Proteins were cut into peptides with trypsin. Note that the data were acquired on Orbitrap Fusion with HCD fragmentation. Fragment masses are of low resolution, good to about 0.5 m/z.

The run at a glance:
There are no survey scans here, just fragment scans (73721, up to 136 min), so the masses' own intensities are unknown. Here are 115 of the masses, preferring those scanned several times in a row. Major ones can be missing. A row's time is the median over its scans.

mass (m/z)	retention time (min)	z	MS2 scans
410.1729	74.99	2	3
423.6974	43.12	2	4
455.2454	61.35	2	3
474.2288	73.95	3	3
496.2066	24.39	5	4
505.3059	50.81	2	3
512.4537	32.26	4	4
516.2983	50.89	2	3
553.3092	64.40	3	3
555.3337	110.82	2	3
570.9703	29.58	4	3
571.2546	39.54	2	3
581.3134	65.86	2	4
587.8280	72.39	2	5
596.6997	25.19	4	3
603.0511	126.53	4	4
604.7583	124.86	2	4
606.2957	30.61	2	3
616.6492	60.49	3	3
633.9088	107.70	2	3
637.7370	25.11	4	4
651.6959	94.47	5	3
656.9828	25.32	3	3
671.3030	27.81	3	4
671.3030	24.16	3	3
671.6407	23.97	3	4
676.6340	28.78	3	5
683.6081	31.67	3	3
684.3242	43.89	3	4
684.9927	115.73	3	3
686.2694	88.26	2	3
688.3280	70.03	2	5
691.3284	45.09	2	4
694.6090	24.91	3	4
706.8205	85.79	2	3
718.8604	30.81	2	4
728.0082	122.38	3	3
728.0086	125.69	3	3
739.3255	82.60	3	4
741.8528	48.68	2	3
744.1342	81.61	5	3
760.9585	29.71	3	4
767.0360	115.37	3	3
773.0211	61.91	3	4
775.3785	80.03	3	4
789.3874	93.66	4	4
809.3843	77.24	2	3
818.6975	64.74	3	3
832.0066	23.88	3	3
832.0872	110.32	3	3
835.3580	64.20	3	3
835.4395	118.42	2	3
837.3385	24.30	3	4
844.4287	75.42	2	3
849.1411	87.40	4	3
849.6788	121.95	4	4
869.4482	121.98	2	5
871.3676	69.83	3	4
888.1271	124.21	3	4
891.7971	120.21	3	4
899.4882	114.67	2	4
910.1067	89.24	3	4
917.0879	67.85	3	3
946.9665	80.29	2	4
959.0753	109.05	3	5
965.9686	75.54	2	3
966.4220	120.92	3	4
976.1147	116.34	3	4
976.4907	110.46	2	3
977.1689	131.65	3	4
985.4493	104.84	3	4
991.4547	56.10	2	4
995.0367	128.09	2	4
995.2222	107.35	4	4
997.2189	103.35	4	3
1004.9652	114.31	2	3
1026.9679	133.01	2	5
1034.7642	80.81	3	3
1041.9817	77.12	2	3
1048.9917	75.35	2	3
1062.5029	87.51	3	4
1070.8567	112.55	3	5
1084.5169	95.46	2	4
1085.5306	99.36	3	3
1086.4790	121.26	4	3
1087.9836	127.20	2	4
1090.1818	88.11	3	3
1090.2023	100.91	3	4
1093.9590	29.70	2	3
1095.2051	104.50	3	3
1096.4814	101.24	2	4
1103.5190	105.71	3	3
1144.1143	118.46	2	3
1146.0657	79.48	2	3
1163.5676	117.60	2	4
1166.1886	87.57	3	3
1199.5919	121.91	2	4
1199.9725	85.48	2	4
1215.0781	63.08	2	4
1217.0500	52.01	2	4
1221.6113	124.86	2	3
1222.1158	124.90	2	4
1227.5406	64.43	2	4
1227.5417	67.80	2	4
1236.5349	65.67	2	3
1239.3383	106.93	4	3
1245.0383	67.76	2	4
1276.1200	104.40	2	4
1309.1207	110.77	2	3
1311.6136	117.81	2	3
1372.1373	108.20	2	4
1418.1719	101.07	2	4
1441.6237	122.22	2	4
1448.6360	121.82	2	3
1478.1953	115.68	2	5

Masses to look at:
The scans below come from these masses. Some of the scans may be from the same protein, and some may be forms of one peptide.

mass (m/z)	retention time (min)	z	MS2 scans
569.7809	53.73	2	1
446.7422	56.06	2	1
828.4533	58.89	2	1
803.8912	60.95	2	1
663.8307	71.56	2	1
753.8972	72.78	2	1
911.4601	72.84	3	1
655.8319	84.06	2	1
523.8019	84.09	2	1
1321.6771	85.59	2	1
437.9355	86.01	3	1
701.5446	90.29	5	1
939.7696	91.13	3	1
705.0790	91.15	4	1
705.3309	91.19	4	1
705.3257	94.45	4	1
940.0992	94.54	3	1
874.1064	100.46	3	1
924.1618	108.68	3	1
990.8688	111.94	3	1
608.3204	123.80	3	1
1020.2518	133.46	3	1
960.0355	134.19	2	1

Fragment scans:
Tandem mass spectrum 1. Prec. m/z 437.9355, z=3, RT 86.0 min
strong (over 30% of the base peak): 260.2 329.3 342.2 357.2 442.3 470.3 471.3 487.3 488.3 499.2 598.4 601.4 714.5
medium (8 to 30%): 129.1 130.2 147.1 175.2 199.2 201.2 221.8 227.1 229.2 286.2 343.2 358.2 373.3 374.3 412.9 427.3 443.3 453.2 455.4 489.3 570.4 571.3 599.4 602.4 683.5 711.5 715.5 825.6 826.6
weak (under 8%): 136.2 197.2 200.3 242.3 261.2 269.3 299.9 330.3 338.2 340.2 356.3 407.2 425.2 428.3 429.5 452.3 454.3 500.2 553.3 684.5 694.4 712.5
Proposed sequence: REAIQLLDILK
Estimated probability: 99%
Matched peaks: 129.1 a1 or y1-H2O, 147.1 y1, 242.3 y2-H2O, 260.2 y2, 286.2 b2, 299.9 b5^2, 329.3 a3, 340.2 b3-NH3, 357.2 b3, 358.2 b3 isotope, 373.3 y3, 412.9 b7^2 or y7-H2O^2, 442.3 a4, 452.3 b4-H2O, 453.2 b4-NH3, 454.3 b4-NH3 isotope, 470.3 b4 or b8^2, 488.3 y4, 489.3 y4 isotope, 598.4 b5, 599.4 b5 isotope, 601.4 y5, 602.4 y5 isotope, 711.5 b6, 712.5 b6 isotope, 714.5 y6, 715.5 y6 isotope

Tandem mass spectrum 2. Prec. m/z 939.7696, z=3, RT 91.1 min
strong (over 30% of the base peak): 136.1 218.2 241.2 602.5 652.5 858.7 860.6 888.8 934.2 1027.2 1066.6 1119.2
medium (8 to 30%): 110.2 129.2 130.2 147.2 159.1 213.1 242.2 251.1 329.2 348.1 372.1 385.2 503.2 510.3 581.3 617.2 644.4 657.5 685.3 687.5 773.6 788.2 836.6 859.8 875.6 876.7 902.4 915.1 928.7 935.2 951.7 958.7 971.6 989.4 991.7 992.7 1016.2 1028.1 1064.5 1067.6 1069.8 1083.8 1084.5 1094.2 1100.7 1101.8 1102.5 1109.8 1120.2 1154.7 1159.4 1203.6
Proposed sequence: HCMMNGLDSIGLTLQHDDAIAAYEAK
Estimated probability: 90%
Matched peaks: 129.2 y1-H2O, 136.1 imm Y, 147.2 y1, 213.1 a2, 218.2 y2, 241.2 b2, 372.1 b3, 503.2 b4, 510.3 y4, 581.3 y5, 602.5 y11^2, 617.2 b5, 652.5 y6, 685.3 b19^3, 687.5 b13^2, 773.6 y14^2, 836.6 y8, 858.7 y16^2, 902.4 b8, 915.1 y17^2, 951.7 y9, 958.7 y18^2, 989.4 b9, 991.7 b18^2, 1016.2 y19^2, 1027.2 b19^2, 1066.6 y10, 1067.6 y10 isotope, 1083.8 b20^2, 1084.5 b10-H2O, 1119.2 b21^2, 1154.7 b22^2, 1159.4 b11, 1203.6 y11

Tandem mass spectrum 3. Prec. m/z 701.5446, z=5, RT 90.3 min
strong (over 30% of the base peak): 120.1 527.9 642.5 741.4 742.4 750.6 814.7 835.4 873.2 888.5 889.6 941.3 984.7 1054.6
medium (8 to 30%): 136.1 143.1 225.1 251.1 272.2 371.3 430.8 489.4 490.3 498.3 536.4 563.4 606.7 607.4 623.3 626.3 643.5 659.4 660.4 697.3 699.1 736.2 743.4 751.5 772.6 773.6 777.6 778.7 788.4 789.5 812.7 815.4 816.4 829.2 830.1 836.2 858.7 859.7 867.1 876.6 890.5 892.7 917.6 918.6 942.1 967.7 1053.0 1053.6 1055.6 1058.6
Proposed sequence: DRPEQDFLGIEVHSPGVGACLASAHEEGLSNLR
Estimated probability: 90%
Matched peaks: 120.1 imm F, 272.2 b2, 371.3 b6^2, 489.4 y4, 498.3 b4, 527.9 y9^2, 563.4 y10^2, 626.3 b5, 659.4 y6, 699.1 y13^2, 741.4 b6, 742.4 b6 isotope, 750.6 y14^2, 788.4 y7, 812.7 b14^2, 814.7 y16^2, 835.4 y25^3, 873.2 y26^3, 888.5 b7, 892.7 y18^2, 917.6 y8, 918.6 y8 isotope, 941.3 y19^2, 967.7 b18^2, 984.7 y20^2, 1053.0 y21^2, 1054.6 y9, 1055.6 y9 isotope, 1058.6 b9

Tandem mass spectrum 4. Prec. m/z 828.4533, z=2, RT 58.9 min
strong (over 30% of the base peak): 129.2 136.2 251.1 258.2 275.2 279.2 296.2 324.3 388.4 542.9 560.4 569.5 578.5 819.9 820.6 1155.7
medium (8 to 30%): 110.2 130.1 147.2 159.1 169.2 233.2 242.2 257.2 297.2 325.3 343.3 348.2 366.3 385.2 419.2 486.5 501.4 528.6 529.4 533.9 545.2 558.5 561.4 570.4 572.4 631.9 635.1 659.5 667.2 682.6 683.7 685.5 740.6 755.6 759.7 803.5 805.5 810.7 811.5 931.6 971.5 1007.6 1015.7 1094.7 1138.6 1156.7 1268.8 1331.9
Proposed sequence: QLAERDEELAILQK
Estimated probability: 99%
Matched peaks: 129.2 y1-H2O, 147.2 y1, 242.2 b2, 257.2 y2-H2O, 258.2 y2-NH3, 275.2 y2, 296.2 b3-NH3, 388.4 y3, 486.5 b8^2, 501.4 y4, 542.9 b9^2, 572.4 y5, 578.5 b10^2, 635.1 b11^2, 685.5 y6, 755.6 b13^2 or y13-H2O^2, 819.9 parent-H2O^2, 971.5 b8, 1138.6 b10-NH3, 1155.7 b10, 1156.7 b10 isotope, 1268.8 b11

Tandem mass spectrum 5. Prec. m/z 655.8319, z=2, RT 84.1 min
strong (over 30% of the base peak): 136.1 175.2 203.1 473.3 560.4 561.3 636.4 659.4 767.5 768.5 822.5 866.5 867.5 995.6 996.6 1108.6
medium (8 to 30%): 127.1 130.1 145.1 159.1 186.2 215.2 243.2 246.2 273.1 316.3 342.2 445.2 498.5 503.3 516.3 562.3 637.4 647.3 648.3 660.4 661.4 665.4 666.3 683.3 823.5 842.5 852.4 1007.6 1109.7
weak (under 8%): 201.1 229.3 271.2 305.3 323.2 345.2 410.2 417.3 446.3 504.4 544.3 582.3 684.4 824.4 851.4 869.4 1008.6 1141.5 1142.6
Proposed sequence: AMLEVMYGAGLR
Estimated probability: 99%
Matched peaks: 136.1 imm Y, 175.2 y1 or a2, 203.1 b2, 271.2 y2-NH3, 316.3 b3, 345.2 y3, 417.3 a4, 445.2 b4, 446.3 b4 isotope, 473.3 y5, 498.5 y9^2, 516.3 a5, 544.3 b5, 636.4 y6, 637.4 y6 isotope, 767.5 y7, 768.5 y7 isotope, 866.5 y8, 867.5 y8 isotope, 995.6 y9, 996.6 y9 isotope, 1108.6 y10, 1109.7 y10 isotope

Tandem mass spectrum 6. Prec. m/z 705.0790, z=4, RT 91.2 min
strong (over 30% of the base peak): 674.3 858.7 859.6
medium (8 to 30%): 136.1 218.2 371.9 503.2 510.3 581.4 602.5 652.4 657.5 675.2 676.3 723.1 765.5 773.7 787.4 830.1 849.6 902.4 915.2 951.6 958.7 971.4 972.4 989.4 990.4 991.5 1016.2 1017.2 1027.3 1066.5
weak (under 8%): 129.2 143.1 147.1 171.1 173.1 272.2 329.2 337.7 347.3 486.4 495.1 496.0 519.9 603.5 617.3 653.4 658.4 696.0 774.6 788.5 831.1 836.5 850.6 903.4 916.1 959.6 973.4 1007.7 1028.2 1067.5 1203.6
The same neutral mass as scan 2, at another charge and at about the same time. The peaks in common include that scan's y10, y11, y11^2, y14^2, y16^2, y17^2, y18^2 and y19^2.
Proposed sequence: HCMMNGLDSIGLTLQHDDAIAAYEAK
Estimated probability: 90%
Matched peaks: 129.2 y1-H2O, 136.1 imm Y, 147.1 y1, 218.2 y2, 329.2 y3-H2O, 337.7 b6^2, 347.3 y3, 503.2 b4, 510.3 y4, 581.4 y5, 602.5 y11^2, 617.3 b5, 652.4 y6, 653.4 y6 isotope, 674.3 b6, 675.2 b6 isotope, 723.1 y13^2 or b20^3, 765.5 y7, 773.7 y14^2, 787.4 b7, 788.5 b7 isotope, 830.1 y15^2, 836.5 y8, 849.6 y16-H2O^2, 858.7 y16^2, 902.4 b8, 903.4 b8 isotope, 915.2 y17^2, 951.6 y9, 958.7 y18^2, 971.4 b9-H2O, 989.4 b9, 990.4 b9 isotope, 1016.2 y19^2, 1027.3 b19^2, 1066.5 y10, 1067.5 y10 isotope, 1203.6 y11

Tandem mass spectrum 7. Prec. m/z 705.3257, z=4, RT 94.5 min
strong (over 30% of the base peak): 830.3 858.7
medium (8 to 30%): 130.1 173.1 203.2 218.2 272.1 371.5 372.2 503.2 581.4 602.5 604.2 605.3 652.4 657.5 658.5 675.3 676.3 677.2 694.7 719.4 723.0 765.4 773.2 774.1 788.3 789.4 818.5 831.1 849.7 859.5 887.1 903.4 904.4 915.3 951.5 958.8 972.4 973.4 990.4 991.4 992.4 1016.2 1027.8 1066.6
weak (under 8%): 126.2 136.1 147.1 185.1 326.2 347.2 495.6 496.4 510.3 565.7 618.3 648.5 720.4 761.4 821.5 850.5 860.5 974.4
Compared with scan 2, this peptide measures about 0.99 Da heavier. Shared peaks include that scan's y6, y9, y10, y11^2, y16^2, y17^2, y18^2 and y19^2.
Proposed sequence: HCMMN[+0.9840]GLDSIGLTLQHDDAIAAYEAK
Estimated probability: 90%
Matched peaks: 130.1 y1-NH3, 136.1 imm Y, 147.1 y1, 218.2 y2, 347.2 y3, 372.2 b3, 503.2 b4, 510.3 y4, 581.4 y5, 602.5 y11^2, 618.3 b5, 652.4 y6, 675.3 b6, 676.3 b6 isotope, 723.0 y13^2, 765.4 y7, 788.3 b7, 818.5 y8-H2O, 830.3 y15^2, 858.7 y16^2, 903.4 b8, 904.4 b8 isotope, 915.3 y17^2, 951.5 y9, 958.8 y18^2, 972.4 b9-H2O, 990.4 b9, 991.4 b9 isotope, 1016.2 y19^2, 1027.8 b19^2, 1066.6 y10

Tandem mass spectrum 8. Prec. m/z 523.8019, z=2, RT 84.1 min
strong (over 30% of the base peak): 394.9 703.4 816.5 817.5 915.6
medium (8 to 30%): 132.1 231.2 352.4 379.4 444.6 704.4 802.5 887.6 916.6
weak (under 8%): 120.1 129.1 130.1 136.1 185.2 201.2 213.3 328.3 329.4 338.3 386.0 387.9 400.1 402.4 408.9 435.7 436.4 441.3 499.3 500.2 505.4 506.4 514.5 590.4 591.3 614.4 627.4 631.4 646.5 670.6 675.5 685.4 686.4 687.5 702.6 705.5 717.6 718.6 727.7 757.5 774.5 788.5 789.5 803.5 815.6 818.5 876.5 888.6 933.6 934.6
Proposed sequence: IGNRFDLVL
Estimated probability: 99%
Matched peaks: 120.1 imm F, 132.1 y1, 213.3 y2-H2O, 231.2 y2, 352.4 b6^2, 685.4 b6-H2O, 686.4 b6-NH3, 687.5 b6-NH3 isotope, 703.4 b6, 704.4 b6 isotope, 788.5 a7, 816.5 b7, 817.5 b7 isotope, 876.5 y7, 887.6 a8, 915.6 b8, 933.6 y8, 934.6 y8 isotope

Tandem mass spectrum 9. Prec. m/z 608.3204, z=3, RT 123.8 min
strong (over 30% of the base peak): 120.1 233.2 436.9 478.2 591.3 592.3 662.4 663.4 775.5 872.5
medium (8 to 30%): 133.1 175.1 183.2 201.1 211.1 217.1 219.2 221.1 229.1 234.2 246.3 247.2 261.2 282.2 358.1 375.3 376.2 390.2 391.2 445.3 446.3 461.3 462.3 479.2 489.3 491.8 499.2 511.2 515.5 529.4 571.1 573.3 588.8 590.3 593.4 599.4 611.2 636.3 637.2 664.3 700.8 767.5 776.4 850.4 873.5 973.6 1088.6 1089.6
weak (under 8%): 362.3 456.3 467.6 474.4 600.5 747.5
Proposed sequence: FIEVFVDTPLAICEAR
Estimated probability: 90%
Matched peaks: 120.1 imm F, 175.1 y1, 229.1 y2-NH3, 233.2 a2, 246.3 y2, 261.2 b2, 362.3 a3, 375.3 y3, 390.2 b3, 436.9 y8^2, 478.2 y4, 479.2 y4 isotope, 489.3 b4, 573.3 y5-H2O, 591.3 y5, 592.3 y5 isotope, 636.3 b5, 637.2 b5 isotope, 662.4 y6, 663.4 y6 isotope, 775.5 y7, 776.4 y7 isotope, 850.4 b7, 872.5 y8, 873.5 y8 isotope, 973.6 y9, 1088.6 y10, 1089.6 y10 isotope

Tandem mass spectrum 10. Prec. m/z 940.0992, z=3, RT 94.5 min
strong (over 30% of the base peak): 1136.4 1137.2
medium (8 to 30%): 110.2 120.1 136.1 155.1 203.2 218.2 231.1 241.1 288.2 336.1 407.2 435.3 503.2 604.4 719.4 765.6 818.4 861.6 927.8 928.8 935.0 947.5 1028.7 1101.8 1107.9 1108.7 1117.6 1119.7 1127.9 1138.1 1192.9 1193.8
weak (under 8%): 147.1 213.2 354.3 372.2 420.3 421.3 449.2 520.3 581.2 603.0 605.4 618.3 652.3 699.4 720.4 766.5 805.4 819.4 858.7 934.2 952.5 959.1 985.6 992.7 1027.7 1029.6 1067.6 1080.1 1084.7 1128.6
Proposed sequence: HCMMN[+0.9840]GLDSIGLTLQHDDAIAAYEAK
Estimated probability: 35%
Competing matches: HCMMNGLDSIGLTLQ[+0.9840]HDDAIAAYEAK 5%
Same sequence; the site is what is uncertain.
Matched peaks, taking the likeliest candidate: 136.1 imm Y, 147.1 y1, 213.2 a2, 218.2 y2, 241.1 b2, 372.2 b3, 503.2 b4, 581.2 y5, 618.3 b5, 652.3 y6, 765.6 y7, 818.4 y8-H2O, 858.7 y16^2, 1027.7 b19^2, 1119.7 b21^2

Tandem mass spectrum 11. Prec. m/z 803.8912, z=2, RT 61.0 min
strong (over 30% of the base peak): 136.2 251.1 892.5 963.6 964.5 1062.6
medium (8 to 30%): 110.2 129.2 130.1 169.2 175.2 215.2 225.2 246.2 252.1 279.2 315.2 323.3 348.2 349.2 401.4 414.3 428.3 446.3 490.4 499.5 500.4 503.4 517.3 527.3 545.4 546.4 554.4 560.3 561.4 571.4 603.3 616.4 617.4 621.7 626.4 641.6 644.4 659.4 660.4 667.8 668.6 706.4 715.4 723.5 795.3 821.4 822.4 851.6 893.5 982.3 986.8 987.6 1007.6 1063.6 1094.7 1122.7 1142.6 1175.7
Proposed sequence: VGACTLVAADSETVDR
Estimated probability: 90%
Matched peaks: 129.2 a2, 175.2 y1, 414.3 b5-H2O, 490.4 y4, 517.3 a6, 527.3 b6-H2O, 545.4 b6, 546.4 b6 isotope, 616.4 a7, 626.4 b7-H2O, 644.4 b7, 706.4 y6, 715.4 b8, 795.3 parent-H2O^2, 821.4 y7, 892.5 y8, 893.5 y8 isotope, 963.6 y9, 964.5 y9 isotope, 1062.6 y10, 1063.6 y10 isotope, 1175.7 y11

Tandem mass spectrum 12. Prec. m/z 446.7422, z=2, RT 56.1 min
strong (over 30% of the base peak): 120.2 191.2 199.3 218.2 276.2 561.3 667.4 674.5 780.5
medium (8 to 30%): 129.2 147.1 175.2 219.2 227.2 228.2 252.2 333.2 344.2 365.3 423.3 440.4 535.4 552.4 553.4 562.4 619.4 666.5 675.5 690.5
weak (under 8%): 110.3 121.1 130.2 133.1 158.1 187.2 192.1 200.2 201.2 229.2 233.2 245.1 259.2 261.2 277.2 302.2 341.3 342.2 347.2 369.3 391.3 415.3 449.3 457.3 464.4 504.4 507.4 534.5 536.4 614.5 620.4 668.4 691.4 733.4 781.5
Proposed sequence: AFLIDDAK
Estimated probability: 99%
Matched peaks: 120.2 imm F, 129.2 y1-H2O, 147.1 y1, 191.2 a2, 218.2 y2, 219.2 b2, 333.2 y3, 561.3 y5, 562.4 y5 isotope, 674.5 y6

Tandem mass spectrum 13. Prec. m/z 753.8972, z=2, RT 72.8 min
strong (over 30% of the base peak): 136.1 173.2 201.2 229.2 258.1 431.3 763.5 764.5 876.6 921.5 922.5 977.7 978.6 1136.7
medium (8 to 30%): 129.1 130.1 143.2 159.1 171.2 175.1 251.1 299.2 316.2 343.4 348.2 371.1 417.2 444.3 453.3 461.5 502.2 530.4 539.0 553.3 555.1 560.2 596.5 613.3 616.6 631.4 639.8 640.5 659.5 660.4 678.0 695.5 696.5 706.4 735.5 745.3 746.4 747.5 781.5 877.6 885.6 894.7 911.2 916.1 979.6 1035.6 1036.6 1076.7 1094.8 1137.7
Proposed sequence: DLSDVTLGQFAGKR
Estimated probability: 99%
Matched peaks: 175.1 y1, 201.2 a2, 229.2 b2, 316.2 b3, 431.3 b4 or y4, 502.2 a5, 530.4 b5, 539.0 y10^2, 596.5 y11^2, 613.3 b6-H2O, 631.4 b6, 696.5 y13^2, 706.4 y6, 745.3 parent-H2O^2, 763.5 y7, 764.5 y7 isotope, 876.6 y8, 877.6 y8 isotope, 977.7 y9, 978.6 y9 isotope, 1076.7 y10

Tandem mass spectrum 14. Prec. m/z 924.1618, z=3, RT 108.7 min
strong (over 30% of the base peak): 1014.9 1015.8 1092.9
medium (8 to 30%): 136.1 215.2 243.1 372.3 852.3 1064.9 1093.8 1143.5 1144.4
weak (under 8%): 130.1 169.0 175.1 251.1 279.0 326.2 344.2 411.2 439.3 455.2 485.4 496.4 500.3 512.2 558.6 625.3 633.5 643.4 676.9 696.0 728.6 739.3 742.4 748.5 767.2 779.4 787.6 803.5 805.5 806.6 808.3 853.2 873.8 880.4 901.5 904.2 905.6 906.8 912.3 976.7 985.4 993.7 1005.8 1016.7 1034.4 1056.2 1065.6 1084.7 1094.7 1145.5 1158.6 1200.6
Proposed sequence: not identified

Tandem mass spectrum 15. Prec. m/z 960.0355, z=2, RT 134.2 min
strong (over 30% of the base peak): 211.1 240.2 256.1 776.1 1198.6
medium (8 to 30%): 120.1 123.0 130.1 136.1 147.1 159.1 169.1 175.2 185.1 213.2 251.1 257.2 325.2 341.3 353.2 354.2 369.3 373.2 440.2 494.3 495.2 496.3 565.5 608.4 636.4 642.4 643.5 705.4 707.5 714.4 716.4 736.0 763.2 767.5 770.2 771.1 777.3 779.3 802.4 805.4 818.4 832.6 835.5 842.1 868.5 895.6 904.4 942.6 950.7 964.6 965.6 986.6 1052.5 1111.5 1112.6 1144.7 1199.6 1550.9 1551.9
Proposed sequence: AAILPAAISFEQAAASFLK
Estimated probability: 99%
Matched peaks: 120.1 imm F, 130.1 y1-NH3, 147.1 y1, 256.1 b3, 341.3 a4, 369.3 b4, 494.3 y4, 565.5 y5, 608.4 b7, 636.4 y6, 707.5 y7, 776.1 y15^2, 818.4 y8-NH3, 832.6 y16^2, 835.5 y8, 964.6 y9, 965.6 y9 isotope, 1111.5 y10, 1112.6 y10 isotope, 1198.6 y11, 1199.6 y11 isotope, 1550.9 y15, 1551.9 y15 isotope

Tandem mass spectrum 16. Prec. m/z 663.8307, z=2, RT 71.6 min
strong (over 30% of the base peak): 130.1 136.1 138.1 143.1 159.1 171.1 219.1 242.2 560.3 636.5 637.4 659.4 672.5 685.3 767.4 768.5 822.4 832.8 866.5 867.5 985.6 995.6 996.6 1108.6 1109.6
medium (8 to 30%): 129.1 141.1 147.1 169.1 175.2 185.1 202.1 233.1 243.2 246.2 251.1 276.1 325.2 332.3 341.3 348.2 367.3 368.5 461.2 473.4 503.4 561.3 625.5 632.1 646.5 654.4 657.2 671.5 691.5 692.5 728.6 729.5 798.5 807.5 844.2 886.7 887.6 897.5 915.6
Compared with scan 5, this peptide measures about 16.00 Da heavier. Recurring here: that scan's y5, y6, y7, y8, y9 and y10. Moved by the same mass: that scan's b2 to 219.1, b3 to 332.3, b4 to 461.2, b5 to 560.3.
Proposed sequence: AM(ox)LEVMYGAGLR
Estimated probability: 99%
Matched peaks: 136.1 imm Y, 175.2 y1, 219.1 b2, 332.3 b3, 461.2 b4, 473.4 y5, 560.3 b5, 561.3 b5 isotope, 636.5 y6, 691.5 b6, 767.4 y7, 768.5 y7 isotope, 866.5 y8, 867.5 y8 isotope, 995.6 y9, 996.6 y9 isotope, 1108.6 y10, 1109.6 y10 isotope

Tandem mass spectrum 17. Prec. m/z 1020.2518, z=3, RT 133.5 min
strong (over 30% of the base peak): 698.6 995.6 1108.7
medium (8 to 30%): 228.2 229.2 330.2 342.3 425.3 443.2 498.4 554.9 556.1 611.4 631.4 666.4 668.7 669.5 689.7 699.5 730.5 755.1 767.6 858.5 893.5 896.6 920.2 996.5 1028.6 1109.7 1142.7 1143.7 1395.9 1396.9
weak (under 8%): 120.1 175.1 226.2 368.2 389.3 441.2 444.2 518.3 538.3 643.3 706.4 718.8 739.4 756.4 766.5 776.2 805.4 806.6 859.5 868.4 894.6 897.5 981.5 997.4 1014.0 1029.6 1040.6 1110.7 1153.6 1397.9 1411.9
Proposed sequence: VETLKPDIVIIDVDIPGVNGIQVLETLR
Estimated probability: 99%
Matched peaks: 175.1 y1, 229.2 b2, 330.2 b3, 389.3 y3, 425.3 b4-H2O, 443.2 b4, 444.2 b4 isotope, 498.4 b9^2, 518.3 y4, 554.9 b10^2, 611.4 b11^2, 631.4 y5, 698.6 y13^2, 730.5 y6, 755.1 y14^2, 766.5 b7-NH3, 776.2 b14^2, 858.5 y7, 859.5 y7 isotope, 896.6 b8, 897.5 b8 isotope, 995.6 b9, 996.5 b9 isotope, 1028.6 y9, 1029.6 y9 isotope, 1108.7 b10, 1109.7 b10 isotope, 1142.7 y10, 1143.7 y10 isotope, 1395.9 y13, 1396.9 y13 isotope

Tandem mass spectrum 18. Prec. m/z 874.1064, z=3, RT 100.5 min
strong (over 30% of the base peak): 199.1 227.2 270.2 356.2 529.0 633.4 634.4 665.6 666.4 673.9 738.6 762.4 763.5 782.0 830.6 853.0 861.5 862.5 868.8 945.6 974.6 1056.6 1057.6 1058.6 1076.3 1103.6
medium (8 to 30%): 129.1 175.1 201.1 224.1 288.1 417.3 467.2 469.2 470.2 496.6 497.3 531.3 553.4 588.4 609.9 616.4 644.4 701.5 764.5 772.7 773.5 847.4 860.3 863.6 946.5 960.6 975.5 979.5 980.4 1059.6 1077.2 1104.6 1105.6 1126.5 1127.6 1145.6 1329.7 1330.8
Proposed sequence: M(ox)ANHPRPGDIIQESLDELNVSLR
Estimated probability: 98%
Matched peaks: 175.1 y1, 201.1 b2-H2O, 270.2 y2-H2O, 288.1 y2, 470.2 b4, 553.4 b10^2, 588.4 y5, 609.9 b11^2, 673.9 b12^2, 701.5 y6, 738.6 b13^2, 782.0 b14^2, 830.6 y7, 945.6 y8, 946.5 y8 isotope, 960.6 b17^2, 974.6 b9-H2O, 975.5 b9-H2O isotope, 1076.3 y19^2, 1127.6 y10-H2O, 1145.6 y10

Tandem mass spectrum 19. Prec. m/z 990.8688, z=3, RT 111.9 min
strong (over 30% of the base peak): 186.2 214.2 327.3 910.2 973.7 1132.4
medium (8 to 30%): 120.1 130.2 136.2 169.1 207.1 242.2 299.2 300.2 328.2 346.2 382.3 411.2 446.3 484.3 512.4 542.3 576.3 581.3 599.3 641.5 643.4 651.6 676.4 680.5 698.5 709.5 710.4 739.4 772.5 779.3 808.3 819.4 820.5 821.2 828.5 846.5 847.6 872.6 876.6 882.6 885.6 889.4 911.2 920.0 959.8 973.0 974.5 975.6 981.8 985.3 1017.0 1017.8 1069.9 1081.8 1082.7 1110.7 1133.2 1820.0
Proposed sequence: NVLQGPVTEDVPASVLQLHPSLMVIADK
Estimated probability: 90%
Matched peaks: 130.2 y1-NH3, 186.2 a2, 214.2 b2, 299.2 a3, 327.3 b3, 446.3 y4, 512.4 b5, 676.4 y6, 680.5 a7, 772.5 y7-NH3, 820.5 y23^3, 876.6 y8, 882.6 y25^3, 910.2 y17^2, 920.0 y26^3, 959.8 y18^2, 973.7 y9, 974.5 y9 isotope, 985.3 parent-H2O^3, 1017.0 y19^2, 1081.8 y20^2, 1110.7 y10, 1132.4 y21^2

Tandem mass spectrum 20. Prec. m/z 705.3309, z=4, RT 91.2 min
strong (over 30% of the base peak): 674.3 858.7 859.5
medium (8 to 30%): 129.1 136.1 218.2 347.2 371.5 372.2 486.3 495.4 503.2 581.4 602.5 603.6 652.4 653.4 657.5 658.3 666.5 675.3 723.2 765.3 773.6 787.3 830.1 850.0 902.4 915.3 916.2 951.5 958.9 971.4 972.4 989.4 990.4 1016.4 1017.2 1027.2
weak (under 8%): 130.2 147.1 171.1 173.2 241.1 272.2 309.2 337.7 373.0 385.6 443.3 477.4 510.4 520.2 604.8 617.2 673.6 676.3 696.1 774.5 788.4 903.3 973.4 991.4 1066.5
Proposed sequence: HCMMNGLDSIGLTLQHDDAIAAYEAK isolated at M+1
Estimated probability: 85%
Matched peaks: 129.1 y1-H2O, 136.1 imm Y, 147.1 y1, 218.2 y2, 241.1 b2, 309.2 b5^2, 337.7 b6^2, 347.2 y3, 372.2 b3, 495.4 b9^2, 503.2 b4, 510.4 y4, 581.4 y5, 602.5 y11^2, 617.2 b5, 652.4 y6, 653.4 y6 isotope, 666.5 y12^2, 674.3 b6, 675.3 b6 isotope, 723.2 y13^2, 765.3 y7, 773.6 y14^2, 787.3 b7, 788.4 b7 isotope, 830.1 y15^2, 858.7 y16^2, 902.4 b8, 903.3 b8 isotope, 915.3 y17^2, 951.5 y9, 958.9 y18^2, 971.4 b9-H2O, 989.4 b9, 1016.4 y19^2, 1027.2 b19^2, 1066.5 y10

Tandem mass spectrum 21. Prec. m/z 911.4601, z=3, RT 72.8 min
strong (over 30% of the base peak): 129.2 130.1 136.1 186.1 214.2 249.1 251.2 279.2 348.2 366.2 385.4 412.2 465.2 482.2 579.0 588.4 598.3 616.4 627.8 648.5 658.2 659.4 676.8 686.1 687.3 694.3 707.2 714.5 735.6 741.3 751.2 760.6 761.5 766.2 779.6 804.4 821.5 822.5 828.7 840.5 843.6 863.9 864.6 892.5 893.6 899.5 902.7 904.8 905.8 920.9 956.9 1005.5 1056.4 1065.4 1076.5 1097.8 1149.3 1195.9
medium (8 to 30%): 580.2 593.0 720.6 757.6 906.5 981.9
Proposed sequence: NVKPVHQ(deam)MLHSVGLDALATANDMNR
Estimated probability: 30%
Competing matches: N(deam)VKPVHQMLHSVGLDALATANDMNR 30%; NVKPVHQMLHSVGLDALATANDMNR isolated at M+1 10%
Matched peaks, taking the likeliest candidate: 186.1 a2, 214.2 b2, 593.0 b10^2, 720.6 y6, 804.4 b7, 821.5 y7, 822.5 y7 isotope, 864.6 b16^2, 892.5 y8, 893.6 y8 isotope, 899.5 y17^2, 905.8 parent-H2O^3, 920.9 b17^2, 956.9 b18^2, 1005.5 y9, 1076.5 y10

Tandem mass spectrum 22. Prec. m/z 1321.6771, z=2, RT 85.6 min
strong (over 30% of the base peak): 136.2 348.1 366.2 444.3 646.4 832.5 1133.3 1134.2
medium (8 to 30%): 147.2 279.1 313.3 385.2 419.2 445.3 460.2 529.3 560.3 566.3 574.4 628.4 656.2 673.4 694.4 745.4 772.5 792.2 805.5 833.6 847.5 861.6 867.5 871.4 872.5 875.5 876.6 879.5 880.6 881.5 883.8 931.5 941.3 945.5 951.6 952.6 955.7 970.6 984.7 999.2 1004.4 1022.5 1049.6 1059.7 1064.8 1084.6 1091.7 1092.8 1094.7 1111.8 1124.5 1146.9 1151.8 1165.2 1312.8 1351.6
Proposed sequence: IAQFNVVSEAHNEGTIVSVSDGVIR isolated at M+1
Estimated probability: 50%
Competing matches: IAQFNVVSEAHN(deam)EGTIVSVSDGVIR 35%
Deamidation and a 13C precursor both add about 1 Da.
Matched peaks, taking the likeliest candidate: 313.3 b3, 444.3 y4, 445.3 y4 isotope, 460.2 b4, 574.4 b5, 646.4 y6, 673.4 b6, 745.4 y7, 772.5 b7, 792.2 y15^2, 832.5 y8, 833.6 y8 isotope, 931.5 y9, 970.6 b9-H2O, 1059.7 b10, 1091.7 y21^2, 1165.2 y22^2

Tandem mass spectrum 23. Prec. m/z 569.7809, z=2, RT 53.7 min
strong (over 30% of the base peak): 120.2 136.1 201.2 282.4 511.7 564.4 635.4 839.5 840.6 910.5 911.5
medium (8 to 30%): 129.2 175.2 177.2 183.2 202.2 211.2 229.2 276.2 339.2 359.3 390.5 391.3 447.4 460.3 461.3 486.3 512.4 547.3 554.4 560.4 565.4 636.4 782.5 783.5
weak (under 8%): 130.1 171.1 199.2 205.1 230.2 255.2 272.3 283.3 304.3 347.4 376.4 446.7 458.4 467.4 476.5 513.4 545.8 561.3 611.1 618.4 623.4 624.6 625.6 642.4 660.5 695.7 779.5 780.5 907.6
Proposed sequence: EAFGVAM(ox)LER
Estimated probability: 98%
Matched peaks: 120.2 imm F, 175.2 y1, 183.2 b2-H2O, 201.2 b2, 304.3 y2, 486.3 b5-H2O, 547.3 y4-NH3 or a6, 564.4 y4, 565.4 y4 isotope, 618.4 y5-NH3, 635.4 y5, 636.4 y5 isotope

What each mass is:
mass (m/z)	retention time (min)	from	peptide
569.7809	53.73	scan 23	EAFGVAM(ox)LER
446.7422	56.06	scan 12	AFLIDDAK
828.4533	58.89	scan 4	QLAERDEELAILQK
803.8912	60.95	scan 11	VGACTLVAADSETVDR
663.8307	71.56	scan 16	AM(ox)LEVMYGAGLR
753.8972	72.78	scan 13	DLSDVTLGQFAGKR
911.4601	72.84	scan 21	NVKPVHQ(deam)MLHSVGLDALATANDMNR (only a guess)
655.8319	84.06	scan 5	AMLEVMYGAGLR
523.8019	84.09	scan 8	IGNRFDLVL
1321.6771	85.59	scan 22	IAQFNVVSEAHNEGTIVSVSDGVIR isolated at M+1 (uncertain)
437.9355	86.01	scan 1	REAIQLLDILK
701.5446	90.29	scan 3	DRPEQDFLGIEVHSPGVGACLASAHEEGLSNLR
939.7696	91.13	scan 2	HCMMNGLDSIGLTLQHDDAIAAYEAK
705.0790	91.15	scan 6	HCMMNGLDSIGLTLQHDDAIAAYEAK
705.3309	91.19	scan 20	HCMMNGLDSIGLTLQHDDAIAAYEAK isolated at M+1
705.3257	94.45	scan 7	HCMMN[+0.9840]GLDSIGLTLQHDDAIAAYEAK
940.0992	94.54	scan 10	HCMMN[+0.9840]GLDSIGLTLQHDDAIAAYEAK (only a guess)
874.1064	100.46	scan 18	M(ox)ANHPRPGDIIQESLDELNVSLR
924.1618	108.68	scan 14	unlabelled
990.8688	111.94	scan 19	NVLQGPVTEDVPASVLQLHPSLMVIADK
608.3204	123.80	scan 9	FIEVFVDTPLAICEAR
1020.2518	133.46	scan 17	VETLKPDIVIIDVDIPGVNGIQVLETLR
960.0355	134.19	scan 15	AAILPAAISFEQAAASFLK